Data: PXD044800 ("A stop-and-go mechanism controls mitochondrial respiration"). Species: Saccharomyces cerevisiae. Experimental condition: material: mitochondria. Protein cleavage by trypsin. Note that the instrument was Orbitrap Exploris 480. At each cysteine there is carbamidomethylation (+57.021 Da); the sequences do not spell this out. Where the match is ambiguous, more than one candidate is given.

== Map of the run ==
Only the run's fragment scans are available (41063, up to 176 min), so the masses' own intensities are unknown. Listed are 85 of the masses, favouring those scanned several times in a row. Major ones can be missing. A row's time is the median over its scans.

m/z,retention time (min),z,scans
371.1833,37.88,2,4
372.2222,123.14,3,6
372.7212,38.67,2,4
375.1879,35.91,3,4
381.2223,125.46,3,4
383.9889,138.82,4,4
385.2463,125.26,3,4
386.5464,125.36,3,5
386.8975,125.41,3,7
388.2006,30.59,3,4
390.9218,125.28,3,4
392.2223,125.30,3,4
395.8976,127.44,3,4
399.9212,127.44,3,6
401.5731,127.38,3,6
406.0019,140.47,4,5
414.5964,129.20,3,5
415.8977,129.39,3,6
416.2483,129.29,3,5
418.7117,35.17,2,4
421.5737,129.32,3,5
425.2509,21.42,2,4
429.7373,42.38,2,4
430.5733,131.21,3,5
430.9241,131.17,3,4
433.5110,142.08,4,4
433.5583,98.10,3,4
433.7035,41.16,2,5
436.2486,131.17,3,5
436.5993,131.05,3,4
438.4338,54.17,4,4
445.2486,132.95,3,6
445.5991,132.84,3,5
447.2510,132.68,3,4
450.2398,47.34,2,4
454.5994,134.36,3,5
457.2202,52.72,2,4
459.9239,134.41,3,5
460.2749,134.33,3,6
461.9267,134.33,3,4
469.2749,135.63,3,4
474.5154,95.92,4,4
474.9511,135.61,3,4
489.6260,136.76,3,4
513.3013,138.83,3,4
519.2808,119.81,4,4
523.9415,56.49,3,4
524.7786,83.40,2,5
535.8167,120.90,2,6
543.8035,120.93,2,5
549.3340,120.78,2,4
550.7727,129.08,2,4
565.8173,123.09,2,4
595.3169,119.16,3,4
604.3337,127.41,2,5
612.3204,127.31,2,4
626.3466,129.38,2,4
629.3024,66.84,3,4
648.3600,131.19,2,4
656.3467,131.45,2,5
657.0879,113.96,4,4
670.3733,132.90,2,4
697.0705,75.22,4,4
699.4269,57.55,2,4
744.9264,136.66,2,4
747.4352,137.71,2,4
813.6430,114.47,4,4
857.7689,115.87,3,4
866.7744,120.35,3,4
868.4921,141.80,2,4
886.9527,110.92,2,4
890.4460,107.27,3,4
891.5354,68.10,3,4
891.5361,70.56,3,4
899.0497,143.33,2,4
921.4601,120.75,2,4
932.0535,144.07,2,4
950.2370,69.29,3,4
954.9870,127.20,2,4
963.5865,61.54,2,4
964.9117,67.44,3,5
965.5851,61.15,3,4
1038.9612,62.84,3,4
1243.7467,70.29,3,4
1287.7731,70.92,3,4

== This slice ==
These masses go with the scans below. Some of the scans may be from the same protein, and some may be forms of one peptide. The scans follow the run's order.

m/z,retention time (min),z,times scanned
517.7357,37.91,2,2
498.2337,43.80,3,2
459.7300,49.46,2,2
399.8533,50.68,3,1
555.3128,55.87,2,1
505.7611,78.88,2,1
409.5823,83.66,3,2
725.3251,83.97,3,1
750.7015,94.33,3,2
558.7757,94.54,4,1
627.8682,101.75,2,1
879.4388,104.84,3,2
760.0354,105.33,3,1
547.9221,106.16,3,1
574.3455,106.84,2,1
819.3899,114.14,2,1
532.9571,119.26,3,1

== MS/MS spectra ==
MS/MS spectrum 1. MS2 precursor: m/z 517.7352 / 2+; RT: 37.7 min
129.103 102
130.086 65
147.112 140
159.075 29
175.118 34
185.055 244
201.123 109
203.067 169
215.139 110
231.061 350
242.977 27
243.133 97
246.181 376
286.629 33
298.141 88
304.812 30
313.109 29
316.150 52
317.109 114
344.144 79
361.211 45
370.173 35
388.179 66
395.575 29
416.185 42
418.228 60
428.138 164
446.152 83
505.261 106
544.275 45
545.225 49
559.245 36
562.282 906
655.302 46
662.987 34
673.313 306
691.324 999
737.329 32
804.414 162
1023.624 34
Call: DDIEGSGDVK 0.99
Ions assigned: 129.103 = y1-H2O+; 130.086 = y1-NH3+; 147.112 = y1+; 203.067 = a2+; 215.139 = int. IE-CO; 231.061 = b2+; 243.133 = int. IE; 246.181 = y2+; 316.150 = a3+; 317.109 = int. GSGD; 344.144 = b3+; 361.211 = y3+; 418.228 = y4+; 505.261 = y5+; 544.275 = y6-H2O+; 562.282 = y6+; 673.313 = y7-H2O+; 691.324 = y7+; 804.414 = y8+

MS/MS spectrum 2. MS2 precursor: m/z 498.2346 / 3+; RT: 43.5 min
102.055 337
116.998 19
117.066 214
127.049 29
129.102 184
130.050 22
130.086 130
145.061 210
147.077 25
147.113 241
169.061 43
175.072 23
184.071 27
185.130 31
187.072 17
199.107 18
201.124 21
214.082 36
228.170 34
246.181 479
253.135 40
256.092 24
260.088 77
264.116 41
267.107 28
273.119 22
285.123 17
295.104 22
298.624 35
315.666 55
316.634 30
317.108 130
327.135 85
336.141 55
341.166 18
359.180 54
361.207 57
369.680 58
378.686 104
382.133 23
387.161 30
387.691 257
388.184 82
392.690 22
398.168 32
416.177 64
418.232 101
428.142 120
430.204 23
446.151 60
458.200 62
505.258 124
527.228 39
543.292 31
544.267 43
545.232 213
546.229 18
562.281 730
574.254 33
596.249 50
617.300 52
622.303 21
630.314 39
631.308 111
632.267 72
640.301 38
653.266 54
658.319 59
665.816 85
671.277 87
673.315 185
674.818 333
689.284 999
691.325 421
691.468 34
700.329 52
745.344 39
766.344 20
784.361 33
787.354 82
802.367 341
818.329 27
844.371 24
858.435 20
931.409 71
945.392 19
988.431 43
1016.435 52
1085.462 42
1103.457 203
Against scan 1, the neutral mass is about 458.23 Da heavier. The peaks in common include that scan's y1+, y2+, y3+, y4+, y5+, y6+ and y7+. Moved by the same mass: that scan's b2+ to 689.284 (b7+ here), b3+ to 802.367 (b8+ here).
Call: GSSARDDIEGSGDVK 0.99
Ions assigned: 102.055 = imm E; 117.066 = a2+; 127.049 = b2-H2O+; 129.102 = y1-H2O+; 130.086 = y1-NH3+; 145.061 = b2+; 147.077 = int. SS-CO; 147.113 = y1+; 169.061 = int. EG-H2O; 175.072 = int. SS; 187.072 = int. EG; 214.082 = b3-H2O+; 228.170 = y2-H2O+; 246.181 = y2+; 253.135 = y5++; 260.088 = int. SGD; 285.123 = b4-H2O+; 317.108 = int. GSGD; 336.141 = b7-H2O++; 361.207 = y3+; 387.161 = int. RDD; 418.232 = y4+; 430.204 = int. SARD; 458.200 = int. ARDD; 505.258 = y5+; 544.267 = y6-H2O+; 562.281 = y6+; 574.254 = b6+; 622.303 = y12-H2O++; 631.308 = y12++; 665.816 = y13-H2O++; 671.277 = b7-H2O+; 673.315 = y7-H2O+; 674.818 = y13++; 689.284 = b7+; 691.325 = y7+; 784.361 = b8-H2O+; 802.367 = b8+; 931.409 = b9+; 988.431 = b10+

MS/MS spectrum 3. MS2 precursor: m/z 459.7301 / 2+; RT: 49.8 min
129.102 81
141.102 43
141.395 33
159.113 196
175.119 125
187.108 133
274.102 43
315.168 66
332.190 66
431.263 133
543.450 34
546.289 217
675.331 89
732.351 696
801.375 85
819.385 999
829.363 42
Call: VSGEDVE(me)R(me) 0.50; alternatively VSGED(me)VE(me)R 0.35
The peaks do not settle the modification site.
Ions assigned (first sequence): 159.113 = a2+; 187.108 = b2+; 274.102 = int. SGE; 315.168 = y2-NH3+; 332.190 = y2+; 431.263 = y3+; 546.289 = y4+; 675.331 = y5+; 732.351 = y6+; 801.375 = y7-H2O+; 819.385 = y7+

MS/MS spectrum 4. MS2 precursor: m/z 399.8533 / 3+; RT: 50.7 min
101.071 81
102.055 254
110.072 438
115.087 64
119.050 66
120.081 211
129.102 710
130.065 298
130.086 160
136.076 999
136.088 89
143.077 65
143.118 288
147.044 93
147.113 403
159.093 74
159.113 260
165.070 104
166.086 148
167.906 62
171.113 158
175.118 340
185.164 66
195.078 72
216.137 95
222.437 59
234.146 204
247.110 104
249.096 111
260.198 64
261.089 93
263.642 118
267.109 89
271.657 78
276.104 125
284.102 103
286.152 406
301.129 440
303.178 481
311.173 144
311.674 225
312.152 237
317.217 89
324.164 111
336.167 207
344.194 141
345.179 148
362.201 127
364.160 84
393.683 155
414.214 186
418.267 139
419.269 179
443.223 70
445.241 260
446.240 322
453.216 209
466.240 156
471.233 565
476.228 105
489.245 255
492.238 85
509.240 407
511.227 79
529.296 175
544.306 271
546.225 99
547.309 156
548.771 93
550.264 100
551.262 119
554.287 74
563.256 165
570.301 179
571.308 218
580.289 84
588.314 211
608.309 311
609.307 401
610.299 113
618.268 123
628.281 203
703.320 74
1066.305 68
Call: YHLGM(ox)NYQR 0.99
Ions assigned: 101.071 = imm Q; 110.072 = imm H; 136.076 = imm Y; 175.118 = y1+; 286.152 = y2-NH3+; 301.129 = b2+; 303.178 = y2+; 364.160 = y5++; 414.214 = b3+; 466.240 = y3+; 471.233 = b4+; 509.240 = y8-NH3++; 563.256 = y4-NH3+; 580.289 = y4+; 618.268 = b5+

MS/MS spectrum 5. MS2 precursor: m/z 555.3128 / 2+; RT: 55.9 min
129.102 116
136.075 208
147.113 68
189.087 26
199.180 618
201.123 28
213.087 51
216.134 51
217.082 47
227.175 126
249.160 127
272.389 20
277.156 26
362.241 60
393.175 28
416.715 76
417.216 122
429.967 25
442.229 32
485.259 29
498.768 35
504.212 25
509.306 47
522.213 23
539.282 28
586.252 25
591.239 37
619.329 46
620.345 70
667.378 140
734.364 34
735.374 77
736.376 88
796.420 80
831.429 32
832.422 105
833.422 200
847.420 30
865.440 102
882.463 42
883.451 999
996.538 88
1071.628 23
Call: LISEGTFSKK 0.99
Ions assigned: 129.102 = y1-H2O+; 147.113 = y1+; 189.087 = int. SE-CO; 199.180 = a2+; 201.123 = int. IS; 216.134 = int. SK; 217.082 = int. SE; 227.175 = b2+; 362.241 = y3+; 393.175 = int. GTFS; 442.229 = y8++; 498.768 = y9++; 509.306 = y4+; 667.378 = y6+; 796.420 = y7+; 865.440 = y8-H2O+; 883.451 = y8+; 996.538 = y9+

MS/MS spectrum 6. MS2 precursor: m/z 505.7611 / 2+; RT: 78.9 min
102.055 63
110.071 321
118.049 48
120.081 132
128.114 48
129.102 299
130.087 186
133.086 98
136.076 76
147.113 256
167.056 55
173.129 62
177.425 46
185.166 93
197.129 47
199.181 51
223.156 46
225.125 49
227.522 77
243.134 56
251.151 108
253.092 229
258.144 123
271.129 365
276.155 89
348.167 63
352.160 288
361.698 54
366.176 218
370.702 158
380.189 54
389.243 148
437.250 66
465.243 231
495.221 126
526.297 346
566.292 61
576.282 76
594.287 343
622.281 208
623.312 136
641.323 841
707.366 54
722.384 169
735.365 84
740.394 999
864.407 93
Call: (fo)-EIVDHLEK 0.90
Ions assigned: 102.055 = imm E; 110.071 = imm H; 129.102 = y1-H2O+; 130.087 = y1-NH3+; 147.113 = y1+; 223.156 = int. HL-CO; 243.134 = a2+; 251.151 = int. HL; 253.092 = int. DH; 258.144 = y2-H2O+; 271.129 = b2+; 276.155 = y2+; 352.160 = int. VDH; 361.698 = y6-H2O++; 366.176 = int. DHL; 370.702 = y6++; 389.243 = y3+; 465.243 = int. IVDH; 495.221 = int. DHLE; 526.297 = y4+; 594.287 = a5+; 622.281 = b5+; 623.312 = y5-H2O+; 641.323 = y5+; 722.384 = y6-H2O+; 735.365 = b6+; 740.394 = y6+; 864.407 = b7+

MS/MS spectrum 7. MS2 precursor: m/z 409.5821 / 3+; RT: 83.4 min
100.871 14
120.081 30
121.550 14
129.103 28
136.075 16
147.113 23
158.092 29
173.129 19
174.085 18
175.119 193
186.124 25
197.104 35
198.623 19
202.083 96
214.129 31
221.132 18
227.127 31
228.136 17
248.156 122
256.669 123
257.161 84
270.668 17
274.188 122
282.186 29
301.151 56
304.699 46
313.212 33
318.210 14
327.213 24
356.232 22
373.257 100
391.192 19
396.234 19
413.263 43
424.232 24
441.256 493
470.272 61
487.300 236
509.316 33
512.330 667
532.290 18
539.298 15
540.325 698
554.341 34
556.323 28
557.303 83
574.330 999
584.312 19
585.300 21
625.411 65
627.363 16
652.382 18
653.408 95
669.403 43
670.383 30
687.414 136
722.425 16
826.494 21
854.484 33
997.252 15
Call: GRLNVLSNVVR 0.99
Ions assigned: 158.092 = y1-NH3+; 174.085 = int. SN-CO; 175.119 = y1+; 197.104 = b2-NH3+; 202.083 = int. SN; 214.129 = b2+; 221.132 = b4++; 228.136 = int. LN; 257.161 = y2-NH3+; 270.668 = b5++; 274.188 = y2+; 301.151 = int. SNV; 327.213 = b3+; 356.232 = y3-NH3+; 373.257 = y3+; 413.263 = a4+; 424.232 = b4-NH3+; 441.256 = b4+; 470.272 = y4-NH3+; 487.300 = y4+; 512.330 = a5+; 540.325 = b5+; 556.323 = y5-H2O+; 557.303 = y5-NH3+; 574.330 = y5+; 625.411 = a6+; 653.408 = b6+; 669.403 = y6-H2O+; 670.383 = y6-NH3+; 687.414 = y6+; 722.425 = b7-H2O+; 826.494 = a8+; 854.484 = b8+

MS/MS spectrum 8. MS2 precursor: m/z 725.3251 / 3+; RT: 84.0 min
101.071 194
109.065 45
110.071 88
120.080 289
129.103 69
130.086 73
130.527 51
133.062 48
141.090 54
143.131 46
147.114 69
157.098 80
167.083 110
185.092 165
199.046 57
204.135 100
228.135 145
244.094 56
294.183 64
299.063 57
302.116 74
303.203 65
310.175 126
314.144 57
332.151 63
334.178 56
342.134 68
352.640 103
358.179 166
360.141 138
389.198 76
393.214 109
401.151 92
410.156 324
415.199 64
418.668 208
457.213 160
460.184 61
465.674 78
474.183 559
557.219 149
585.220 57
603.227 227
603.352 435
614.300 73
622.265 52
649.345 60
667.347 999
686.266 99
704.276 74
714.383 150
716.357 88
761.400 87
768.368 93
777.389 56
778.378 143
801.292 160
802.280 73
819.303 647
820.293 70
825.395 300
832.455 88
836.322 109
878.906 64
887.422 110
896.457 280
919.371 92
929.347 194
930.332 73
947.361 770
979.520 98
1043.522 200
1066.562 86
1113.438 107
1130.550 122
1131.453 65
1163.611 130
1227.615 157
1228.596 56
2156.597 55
Call: (fo)-HGHNETDQPSFTQPLM(ox)YK 0.90
Ions assigned: 101.071 = imm Q; 110.071 = imm H; 120.080 = imm F; 129.103 = y1-H2O+; 130.086 = y1-NH3+; 147.114 = y1+; 157.098 = int. PS-CO; 167.083 = int. PS-H2O; 185.092 = int. PS; 244.094 = int. NE; 302.116 = b5++; 310.175 = y2+; 332.151 = a3+; 334.178 = y5++; 342.134 = b3-H2O+; 352.640 = b6++; 358.179 = int. PLM(ox); 360.141 = b3+; 393.214 = y3-CH4SO+; 401.151 = b7-H2O++; 410.156 = b7++; 457.213 = y3+; 465.674 = b8-NH3++; 474.183 = b4+; 557.219 = b10-H2O++; 585.220 = b5-H2O+; 603.227 = b5+; 603.352 = y5-CH4SO+; 614.300 = y10++; 667.347 = y5+; 686.266 = b6-H2O+; 704.276 = b6+; 778.378 = y6-NH3+; 801.292 = b7-H2O+; 802.280 = b7-NH3+; 819.303 = b7+; 832.455 = y7-CH4SO+; 896.457 = y7+; 919.371 = a8+; 929.347 = b8-H2O+; 930.332 = b8-NH3+; 947.361 = b8+; 979.520 = y8-CH4SO+; 1043.522 = y8+; 1066.562 = y9-CH4SO+; 1113.438 = b10-H2O+; 1130.550 = y9+; 1131.453 = b10+; 1163.611 = y10-CH4SO+; 1227.615 = y10+

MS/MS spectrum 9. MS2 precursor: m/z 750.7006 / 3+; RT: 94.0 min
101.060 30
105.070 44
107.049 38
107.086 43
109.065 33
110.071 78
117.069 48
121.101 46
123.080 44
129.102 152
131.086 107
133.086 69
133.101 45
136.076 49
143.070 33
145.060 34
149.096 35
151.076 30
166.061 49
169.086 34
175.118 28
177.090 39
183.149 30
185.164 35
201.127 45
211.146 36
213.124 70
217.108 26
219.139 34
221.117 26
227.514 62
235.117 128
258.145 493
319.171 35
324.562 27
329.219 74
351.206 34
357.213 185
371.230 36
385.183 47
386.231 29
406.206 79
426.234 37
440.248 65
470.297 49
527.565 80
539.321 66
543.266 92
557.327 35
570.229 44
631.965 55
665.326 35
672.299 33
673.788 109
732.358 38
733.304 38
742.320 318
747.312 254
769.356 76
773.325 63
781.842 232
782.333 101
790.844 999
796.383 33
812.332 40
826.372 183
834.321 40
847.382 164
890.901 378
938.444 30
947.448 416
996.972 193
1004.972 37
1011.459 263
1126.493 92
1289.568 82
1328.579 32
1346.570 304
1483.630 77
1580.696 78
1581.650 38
Call: SGLVLSLPHGYDGQGPEHSSGR 0.99
Ions assigned: 110.071 = imm H; 136.076 = imm Y; 145.060 = b2+; 175.118 = y1+; 183.149 = int. LP-CO; 211.146 = int. LP; 235.117 = int. PH; 258.145 = b3+; 319.171 = y3+; 329.219 = a4+; 357.213 = b4+; 385.183 = y7++; 406.206 = y4+; 470.297 = b5+; 539.321 = b6-H2O+; 543.266 = y5+; 557.327 = b6+; 570.229 = int. PHGYD; 672.299 = y6+; 673.788 = y13++; 732.358 = b15-H2O++; 733.304 = y14-H2O++; 742.320 = y14++; 769.356 = y7+; 781.842 = y15-H2O++; 782.333 = y15-NH3++; 790.844 = y15++; 826.372 = y8+; 847.382 = y16++; 890.901 = y17++; 938.444 = y18-H2O++; 947.448 = y18++; 996.972 = y19++; 1011.459 = y10+; 1126.493 = y11+; 1289.568 = y12+; 1328.579 = y13-H2O+; 1346.570 = y13+; 1483.630 = y14+; 1580.696 = y15+

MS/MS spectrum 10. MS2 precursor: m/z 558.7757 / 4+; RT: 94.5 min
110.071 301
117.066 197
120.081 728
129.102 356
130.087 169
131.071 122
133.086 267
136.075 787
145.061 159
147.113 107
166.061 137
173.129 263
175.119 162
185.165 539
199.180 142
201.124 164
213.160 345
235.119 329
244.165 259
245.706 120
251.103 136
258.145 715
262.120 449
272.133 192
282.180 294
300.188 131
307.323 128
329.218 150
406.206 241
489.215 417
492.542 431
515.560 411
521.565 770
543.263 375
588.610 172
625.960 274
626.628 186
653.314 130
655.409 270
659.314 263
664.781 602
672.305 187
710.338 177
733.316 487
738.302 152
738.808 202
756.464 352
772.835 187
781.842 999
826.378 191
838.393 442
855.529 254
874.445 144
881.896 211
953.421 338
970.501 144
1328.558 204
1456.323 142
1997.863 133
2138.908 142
Compared with scan 9, the neutral mass is about 18.01 Da lighter. Recurring here: that scan's b2+, b3+, y1+, y4+, y5+, y6+ and y8+. Shifted by that mass, divided by the ion's charge: scan 9's y13+ to 1328.558, y13++ to 664.781, y14++ to 733.316, y15++ to 781.842, y16++ to 838.393.
Call: SGLVLSLPHGYD(-h2o)GQGPEHSSGR 0.80
Ions assigned: 110.071 = imm H; 117.066 = a2+; 136.075 = imm Y; 145.061 = b2+; 173.129 = int. LS-CO; 175.119 = y1+; 185.165 = int. LV-CO; 201.124 = int. LS; 213.160 = int. LV; 235.119 = int. PH; 258.145 = b3+; 272.133 = y5++; 406.206 = y4+; 489.215 = y14+++; 521.565 = y15+++; 543.263 = y5+; 625.960 = y18+++; 664.781 = y13++; 672.305 = y6+; 733.316 = y14++; 772.835 = y15-H2O++; 781.842 = y15++; 826.378 = y8+; 838.393 = y16++; 881.896 = y17++; 1328.558 = y13+

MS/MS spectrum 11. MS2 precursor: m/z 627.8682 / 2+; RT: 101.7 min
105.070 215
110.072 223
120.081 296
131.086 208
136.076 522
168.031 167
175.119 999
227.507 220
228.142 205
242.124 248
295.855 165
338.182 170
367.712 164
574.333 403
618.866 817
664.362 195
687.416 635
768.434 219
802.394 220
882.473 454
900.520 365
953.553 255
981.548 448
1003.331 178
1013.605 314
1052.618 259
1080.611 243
Compared with scan 7, the neutral mass is about 28.00 Da heavier. Recurring here: scan 7's y1+, y5+ and y6+. Shifted by that mass: scan 7's b2+ to 242.124, b8+ to 882.473.
Call: (fo)-GRLNVLSNVVR 0.85
Ions assigned: 175.119 = y1+; 242.124 = b2+; 338.182 = b3-NH3+; 574.333 = y5+; 618.866 = precursor-H2O++; 687.416 = y6+; 768.434 = b7+; 882.473 = b8+; 900.520 = y8+; 953.553 = a9+; 981.548 = b9+; 1013.605 = y9+; 1052.618 = a10+; 1080.611 = b10+

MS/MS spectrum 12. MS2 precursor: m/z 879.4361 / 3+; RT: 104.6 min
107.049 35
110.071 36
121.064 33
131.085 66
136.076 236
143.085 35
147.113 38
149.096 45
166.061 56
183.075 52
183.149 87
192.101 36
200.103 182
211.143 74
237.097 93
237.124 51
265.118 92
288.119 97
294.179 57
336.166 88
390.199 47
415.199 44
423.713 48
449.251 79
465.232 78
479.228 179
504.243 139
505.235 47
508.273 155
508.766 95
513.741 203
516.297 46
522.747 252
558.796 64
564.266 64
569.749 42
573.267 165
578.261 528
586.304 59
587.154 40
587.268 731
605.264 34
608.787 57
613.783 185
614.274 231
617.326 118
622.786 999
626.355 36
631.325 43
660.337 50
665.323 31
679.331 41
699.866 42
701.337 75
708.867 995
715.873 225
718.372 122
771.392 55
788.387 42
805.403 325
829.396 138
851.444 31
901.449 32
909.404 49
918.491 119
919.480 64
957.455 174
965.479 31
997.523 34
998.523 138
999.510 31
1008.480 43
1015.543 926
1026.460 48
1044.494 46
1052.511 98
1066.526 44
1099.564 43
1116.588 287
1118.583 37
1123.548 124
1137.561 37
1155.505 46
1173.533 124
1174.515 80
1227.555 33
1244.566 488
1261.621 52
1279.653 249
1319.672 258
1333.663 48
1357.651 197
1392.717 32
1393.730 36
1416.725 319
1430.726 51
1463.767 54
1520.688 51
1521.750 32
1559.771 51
Call: (fo)-HAVLHDQQSEAIYTPLSTLNNEK 0.85
Ions assigned: 110.071 = imm H; 136.076 = imm Y; 147.113 = y1+; 166.061 = b1+; 183.149 = int. PL-CO; 211.143 = int. PL; 237.097 = b2+; 237.124 = int. YT-CO; 265.118 = int. YT; 288.119 = int. SEA; 336.166 = b3+; 390.199 = y3+; 415.199 = b7++; 449.251 = b4+; 479.228 = b8++; 504.243 = y4+; 508.273 = y9++; 513.741 = b9-H2O++; 522.747 = b9++; 558.796 = y10++; 578.261 = b10-H2O++; 586.304 = b5+; 587.268 = b10++; 613.783 = b11-H2O++; 614.274 = b11-NH3++; 617.326 = y5+; 622.786 = b11++; 626.355 = int. PLSTLN; 631.325 = y11-H2O++; 679.331 = b12++; 701.337 = b6+; 718.372 = y6+; 788.387 = y7-NH3+; 805.403 = y7+; 829.396 = b7+; 918.491 = y8+; 957.455 = b8+; 997.523 = y9-H2O+; 998.523 = y9-NH3+; 1015.543 = y9+; 1044.494 = b9+; 1099.564 = y10-NH3+; 1116.588 = y10+; 1155.505 = b10-H2O+; 1173.533 = b10+; 1244.566 = b11+; 1279.653 = y11+; 1357.651 = b12+; 1463.767 = y13+

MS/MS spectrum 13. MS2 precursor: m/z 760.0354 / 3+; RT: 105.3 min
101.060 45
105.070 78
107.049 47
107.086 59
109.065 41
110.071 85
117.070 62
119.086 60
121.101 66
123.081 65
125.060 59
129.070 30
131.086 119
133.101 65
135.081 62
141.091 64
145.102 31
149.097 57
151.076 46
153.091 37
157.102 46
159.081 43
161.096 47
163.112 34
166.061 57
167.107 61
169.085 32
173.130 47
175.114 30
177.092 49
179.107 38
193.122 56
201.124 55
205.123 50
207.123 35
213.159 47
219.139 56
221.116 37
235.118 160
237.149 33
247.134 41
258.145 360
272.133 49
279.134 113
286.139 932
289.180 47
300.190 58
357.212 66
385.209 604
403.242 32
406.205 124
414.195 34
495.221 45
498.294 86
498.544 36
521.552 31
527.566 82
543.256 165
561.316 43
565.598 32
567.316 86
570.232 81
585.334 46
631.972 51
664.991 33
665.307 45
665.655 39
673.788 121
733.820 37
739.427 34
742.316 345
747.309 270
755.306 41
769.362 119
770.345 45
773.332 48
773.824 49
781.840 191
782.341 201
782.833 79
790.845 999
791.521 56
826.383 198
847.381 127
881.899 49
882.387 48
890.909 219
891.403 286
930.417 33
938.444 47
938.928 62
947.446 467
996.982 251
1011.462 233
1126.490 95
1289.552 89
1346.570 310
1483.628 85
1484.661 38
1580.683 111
Compared with scan 9, this peptide measures about 28.00 Da heavier. Shared peaks include that scan's y14+, y14++, y15+, y15++, y16++, y17++, y18++ and y19++. Moved by the same mass: scan 9's b4+ to 385.209, b5+ to 498.294.
Call: (fo)-SGLVLSLPHGYDGQGPEHSSGR 0.80
Ions assigned: 110.071 = imm H; 173.130 = int. LS-CO; 201.124 = int. LS; 207.123 = int. PH-CO; 213.159 = int. LV; 235.118 = int. PH; 258.145 = a3+; 272.133 = y5++; 286.139 = b3+; 300.190 = int. VLS; 357.212 = a4+; 385.209 = b4+; 406.205 = y4+; 498.294 = b5+; 543.256 = y5+; 567.316 = b6-H2O+; 570.232 = int. PHGYD; 664.991 = y19+++; 673.788 = y13++; 742.316 = y14++; 769.362 = y7+; 781.840 = y15-H2O++; 782.341 = y15-NH3++; 790.845 = y15++; 826.383 = y8+; 847.381 = y16++; 881.899 = y17-H2O++; 882.387 = y17-NH3++; 890.909 = y17++; 891.403 = y17++ 13C; 938.444 = y18-H2O++; 938.928 = y18-NH3++; 947.446 = y18++; 996.982 = y19++; 1011.462 = y10+; 1126.490 = y11+; 1289.552 = y12+; 1346.570 = y13+; 1483.628 = y14+; 1580.683 = y15+

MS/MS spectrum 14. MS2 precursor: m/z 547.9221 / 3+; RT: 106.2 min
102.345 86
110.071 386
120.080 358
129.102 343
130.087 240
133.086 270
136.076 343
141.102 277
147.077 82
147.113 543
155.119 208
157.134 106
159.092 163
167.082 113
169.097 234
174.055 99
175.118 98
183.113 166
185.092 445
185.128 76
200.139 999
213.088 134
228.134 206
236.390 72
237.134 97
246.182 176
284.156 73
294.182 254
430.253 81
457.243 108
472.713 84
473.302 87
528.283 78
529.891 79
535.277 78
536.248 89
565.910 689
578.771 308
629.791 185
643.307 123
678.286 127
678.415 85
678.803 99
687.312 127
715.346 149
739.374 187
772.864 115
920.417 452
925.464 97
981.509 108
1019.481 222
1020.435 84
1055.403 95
Call: DPSSVHVSW(kyn)DAYFK 0.90
Ions assigned: 110.071 = imm H; 120.080 = imm F; 129.102 = y1-H2O+; 130.087 = y1-NH3+; 136.076 = imm Y; 147.113 = y1+; 159.092 = imm W; 185.092 = a2+; 213.088 = b2+; 237.134 = int. VH; 294.182 = y2+; 457.243 = y3+; 528.283 = y4+; 578.771 = y9++; 643.307 = y5+; 715.346 = y12++; 920.417 = y7+; 1019.481 = y8+

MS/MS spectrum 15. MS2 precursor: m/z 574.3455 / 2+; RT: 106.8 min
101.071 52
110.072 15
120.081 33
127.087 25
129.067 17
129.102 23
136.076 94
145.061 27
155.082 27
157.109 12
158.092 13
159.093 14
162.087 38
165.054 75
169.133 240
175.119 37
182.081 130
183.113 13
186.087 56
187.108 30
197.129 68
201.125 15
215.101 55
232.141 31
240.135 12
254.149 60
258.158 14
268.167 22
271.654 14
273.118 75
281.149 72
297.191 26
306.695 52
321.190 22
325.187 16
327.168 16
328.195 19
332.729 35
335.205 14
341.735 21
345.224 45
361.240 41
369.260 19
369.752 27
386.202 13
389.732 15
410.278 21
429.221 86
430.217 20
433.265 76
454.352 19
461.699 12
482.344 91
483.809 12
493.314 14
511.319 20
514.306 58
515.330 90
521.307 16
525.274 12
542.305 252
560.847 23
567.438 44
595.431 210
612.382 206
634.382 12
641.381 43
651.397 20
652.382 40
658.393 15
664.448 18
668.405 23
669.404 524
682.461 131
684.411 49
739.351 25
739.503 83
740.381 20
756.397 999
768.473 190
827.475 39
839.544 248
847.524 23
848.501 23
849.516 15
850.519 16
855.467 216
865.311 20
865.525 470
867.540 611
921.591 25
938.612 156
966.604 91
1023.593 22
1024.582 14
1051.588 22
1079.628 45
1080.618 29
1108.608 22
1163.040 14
Call: RLVLLSGQVY 0.99
Ions assigned: 101.071 = imm Q; 136.076 = imm Y; 182.081 = y1+; 273.118 = int. SGQ; 281.149 = y2+; 332.729 = b6-H2O++; 341.735 = b6++; 361.240 = b7-H2O++; 369.260 = b3+; 386.202 = int. LSGQ; 454.352 = a4+; 482.344 = b4+; 483.809 = b9++; 567.438 = a5+; 595.431 = b5+; 664.448 = b6-H2O+; 682.461 = b6+; 839.544 = a8+; 850.519 = b8-NH3+; 867.540 = b8+; 938.612 = a9+; 966.604 = b9+

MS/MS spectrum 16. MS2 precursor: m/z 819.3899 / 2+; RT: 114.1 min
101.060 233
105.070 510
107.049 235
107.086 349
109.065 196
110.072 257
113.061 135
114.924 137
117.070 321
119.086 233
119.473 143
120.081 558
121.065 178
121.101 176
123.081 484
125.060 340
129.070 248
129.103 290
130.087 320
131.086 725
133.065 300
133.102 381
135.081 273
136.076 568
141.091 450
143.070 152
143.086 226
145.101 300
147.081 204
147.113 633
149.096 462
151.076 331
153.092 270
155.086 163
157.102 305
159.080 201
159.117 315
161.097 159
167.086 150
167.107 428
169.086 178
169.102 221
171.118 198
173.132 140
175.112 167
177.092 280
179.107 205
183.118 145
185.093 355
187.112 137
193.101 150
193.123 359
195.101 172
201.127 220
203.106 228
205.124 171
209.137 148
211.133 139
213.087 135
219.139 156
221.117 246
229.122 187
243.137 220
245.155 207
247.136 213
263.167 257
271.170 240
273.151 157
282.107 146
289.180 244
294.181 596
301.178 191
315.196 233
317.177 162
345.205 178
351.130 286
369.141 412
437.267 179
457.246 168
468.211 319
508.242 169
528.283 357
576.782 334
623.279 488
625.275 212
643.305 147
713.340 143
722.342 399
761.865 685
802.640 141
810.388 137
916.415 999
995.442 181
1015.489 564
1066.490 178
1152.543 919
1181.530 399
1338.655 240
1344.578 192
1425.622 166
Against scan 14, the neutral mass is about 3.98 Da lighter. The peaks in common include that scan's b2+, y1+, y2+, y3+, y4+ and y5+. Shifted by that mass, divided by the ion's charge: that scan's y8+ to 1015.489, y9++ to 576.782, y12++ to 713.340.
Call: DPSSVHVSWDAYFK 0.90
Ions assigned: 110.072 = imm H; 120.081 = imm F; 129.103 = y1-H2O+; 130.087 = y1-NH3+; 136.076 = imm Y; 147.113 = y1+; 185.093 = a2+; 213.087 = b2+; 282.107 = b3-H2O+; 294.181 = y2+; 369.141 = b4-H2O+; 457.246 = y3+; 468.211 = b5-H2O+; 508.242 = y8++; 528.283 = y4+; 576.782 = y9++; 623.279 = b6+; 643.305 = y5+; 713.340 = y12++; 722.342 = b7+; 761.865 = y13++; 810.388 = precursor-H2O++; 916.415 = y7+; 995.442 = b9+; 1015.489 = y8+; 1152.543 = y9+; 1181.530 = b11+; 1338.655 = y11+; 1344.578 = b12+

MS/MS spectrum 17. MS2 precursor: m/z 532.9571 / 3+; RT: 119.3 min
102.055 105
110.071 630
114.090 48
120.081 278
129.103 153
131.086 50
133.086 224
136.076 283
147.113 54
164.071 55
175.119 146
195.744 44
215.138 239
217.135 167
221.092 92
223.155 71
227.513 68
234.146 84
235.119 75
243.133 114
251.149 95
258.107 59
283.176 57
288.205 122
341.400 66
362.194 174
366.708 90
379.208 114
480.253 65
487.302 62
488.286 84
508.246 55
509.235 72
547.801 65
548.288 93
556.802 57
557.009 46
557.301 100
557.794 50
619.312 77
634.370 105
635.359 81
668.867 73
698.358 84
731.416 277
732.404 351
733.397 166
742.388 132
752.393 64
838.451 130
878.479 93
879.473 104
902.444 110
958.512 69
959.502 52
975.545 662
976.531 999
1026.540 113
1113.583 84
Call: IEELHPFPFAQLR 0.99
Ions assigned: 102.055 = imm E; 110.071 = imm H; 120.081 = imm F; 175.119 = y1+; 215.138 = a2+; 243.133 = b2+; 288.205 = y2+; 487.302 = y4+; 509.235 = int. EELH; 548.288 = y9-NH3++; 556.802 = y9++; 634.370 = y5+; 668.867 = y11-H2O++; 731.416 = y6+; 733.397 = y12-H2O++; 742.388 = y12++; 878.479 = y7+; 958.512 = y8-NH3+; 975.545 = y8+

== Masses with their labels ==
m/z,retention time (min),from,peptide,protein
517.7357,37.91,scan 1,DDIEGSGDVK,KGD1
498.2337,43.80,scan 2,GSSARDDIEGSGDVK,KGD1
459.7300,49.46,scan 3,VSGEDVE(me)R(me) (site uncertain),KGD1
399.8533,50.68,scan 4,YHLGM(ox)NYQR,KGD1
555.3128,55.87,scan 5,LISEGTFSKK,KGD1
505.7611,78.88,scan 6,(fo)-EIVDHLEK,KGD1
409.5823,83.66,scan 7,GRLNVLSNVVR,KGD1
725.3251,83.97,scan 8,(fo)-HGHNETDQPSFTQPLM(ox)YK,KGD1
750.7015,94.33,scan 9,SGLVLSLPHGYDGQGPEHSSGR,KGD1
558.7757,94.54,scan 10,SGLVLSLPHGYD(-h2o)GQGPEHSSGR (uncertain),"KGD1, if the peptide is right"
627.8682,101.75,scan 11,(fo)-GRLNVLSNVVR,KGD1
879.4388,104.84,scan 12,(fo)-HAVLHDQQSEAIYTPLSTLNNEK,KGD1
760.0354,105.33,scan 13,(fo)-SGLVLSLPHGYDGQGPEHSSGR (uncertain),"KGD1, if the peptide is right"
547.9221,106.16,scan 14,DPSSVHVSW(kyn)DAYFK,KGD1
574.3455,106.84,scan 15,RLVLLSGQVY,KGD1
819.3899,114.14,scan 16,DPSSVHVSWDAYFK,KGD1
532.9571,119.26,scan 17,IEELHPFPFAQLR,KGD1 (or a close relative)

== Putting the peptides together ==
- Scans 1, 2, 3, 4, 5, 6, 7, 8, 9, 11, 12, 14, 15, 16 and 17: 13 peptides of 2-oxoglutarate dehydrogenase, mitochondrial (KGD1, P20967). These scans cover residues 63-76, 199-206, 307-317, 329-352, 506-523, 539-548, 668-675, 682-704, 767-788, 892-901 and 921-933 of its 1014 residues. 1 of the peptides could also come from a close relative. Scans 10 and 13 may belong here too.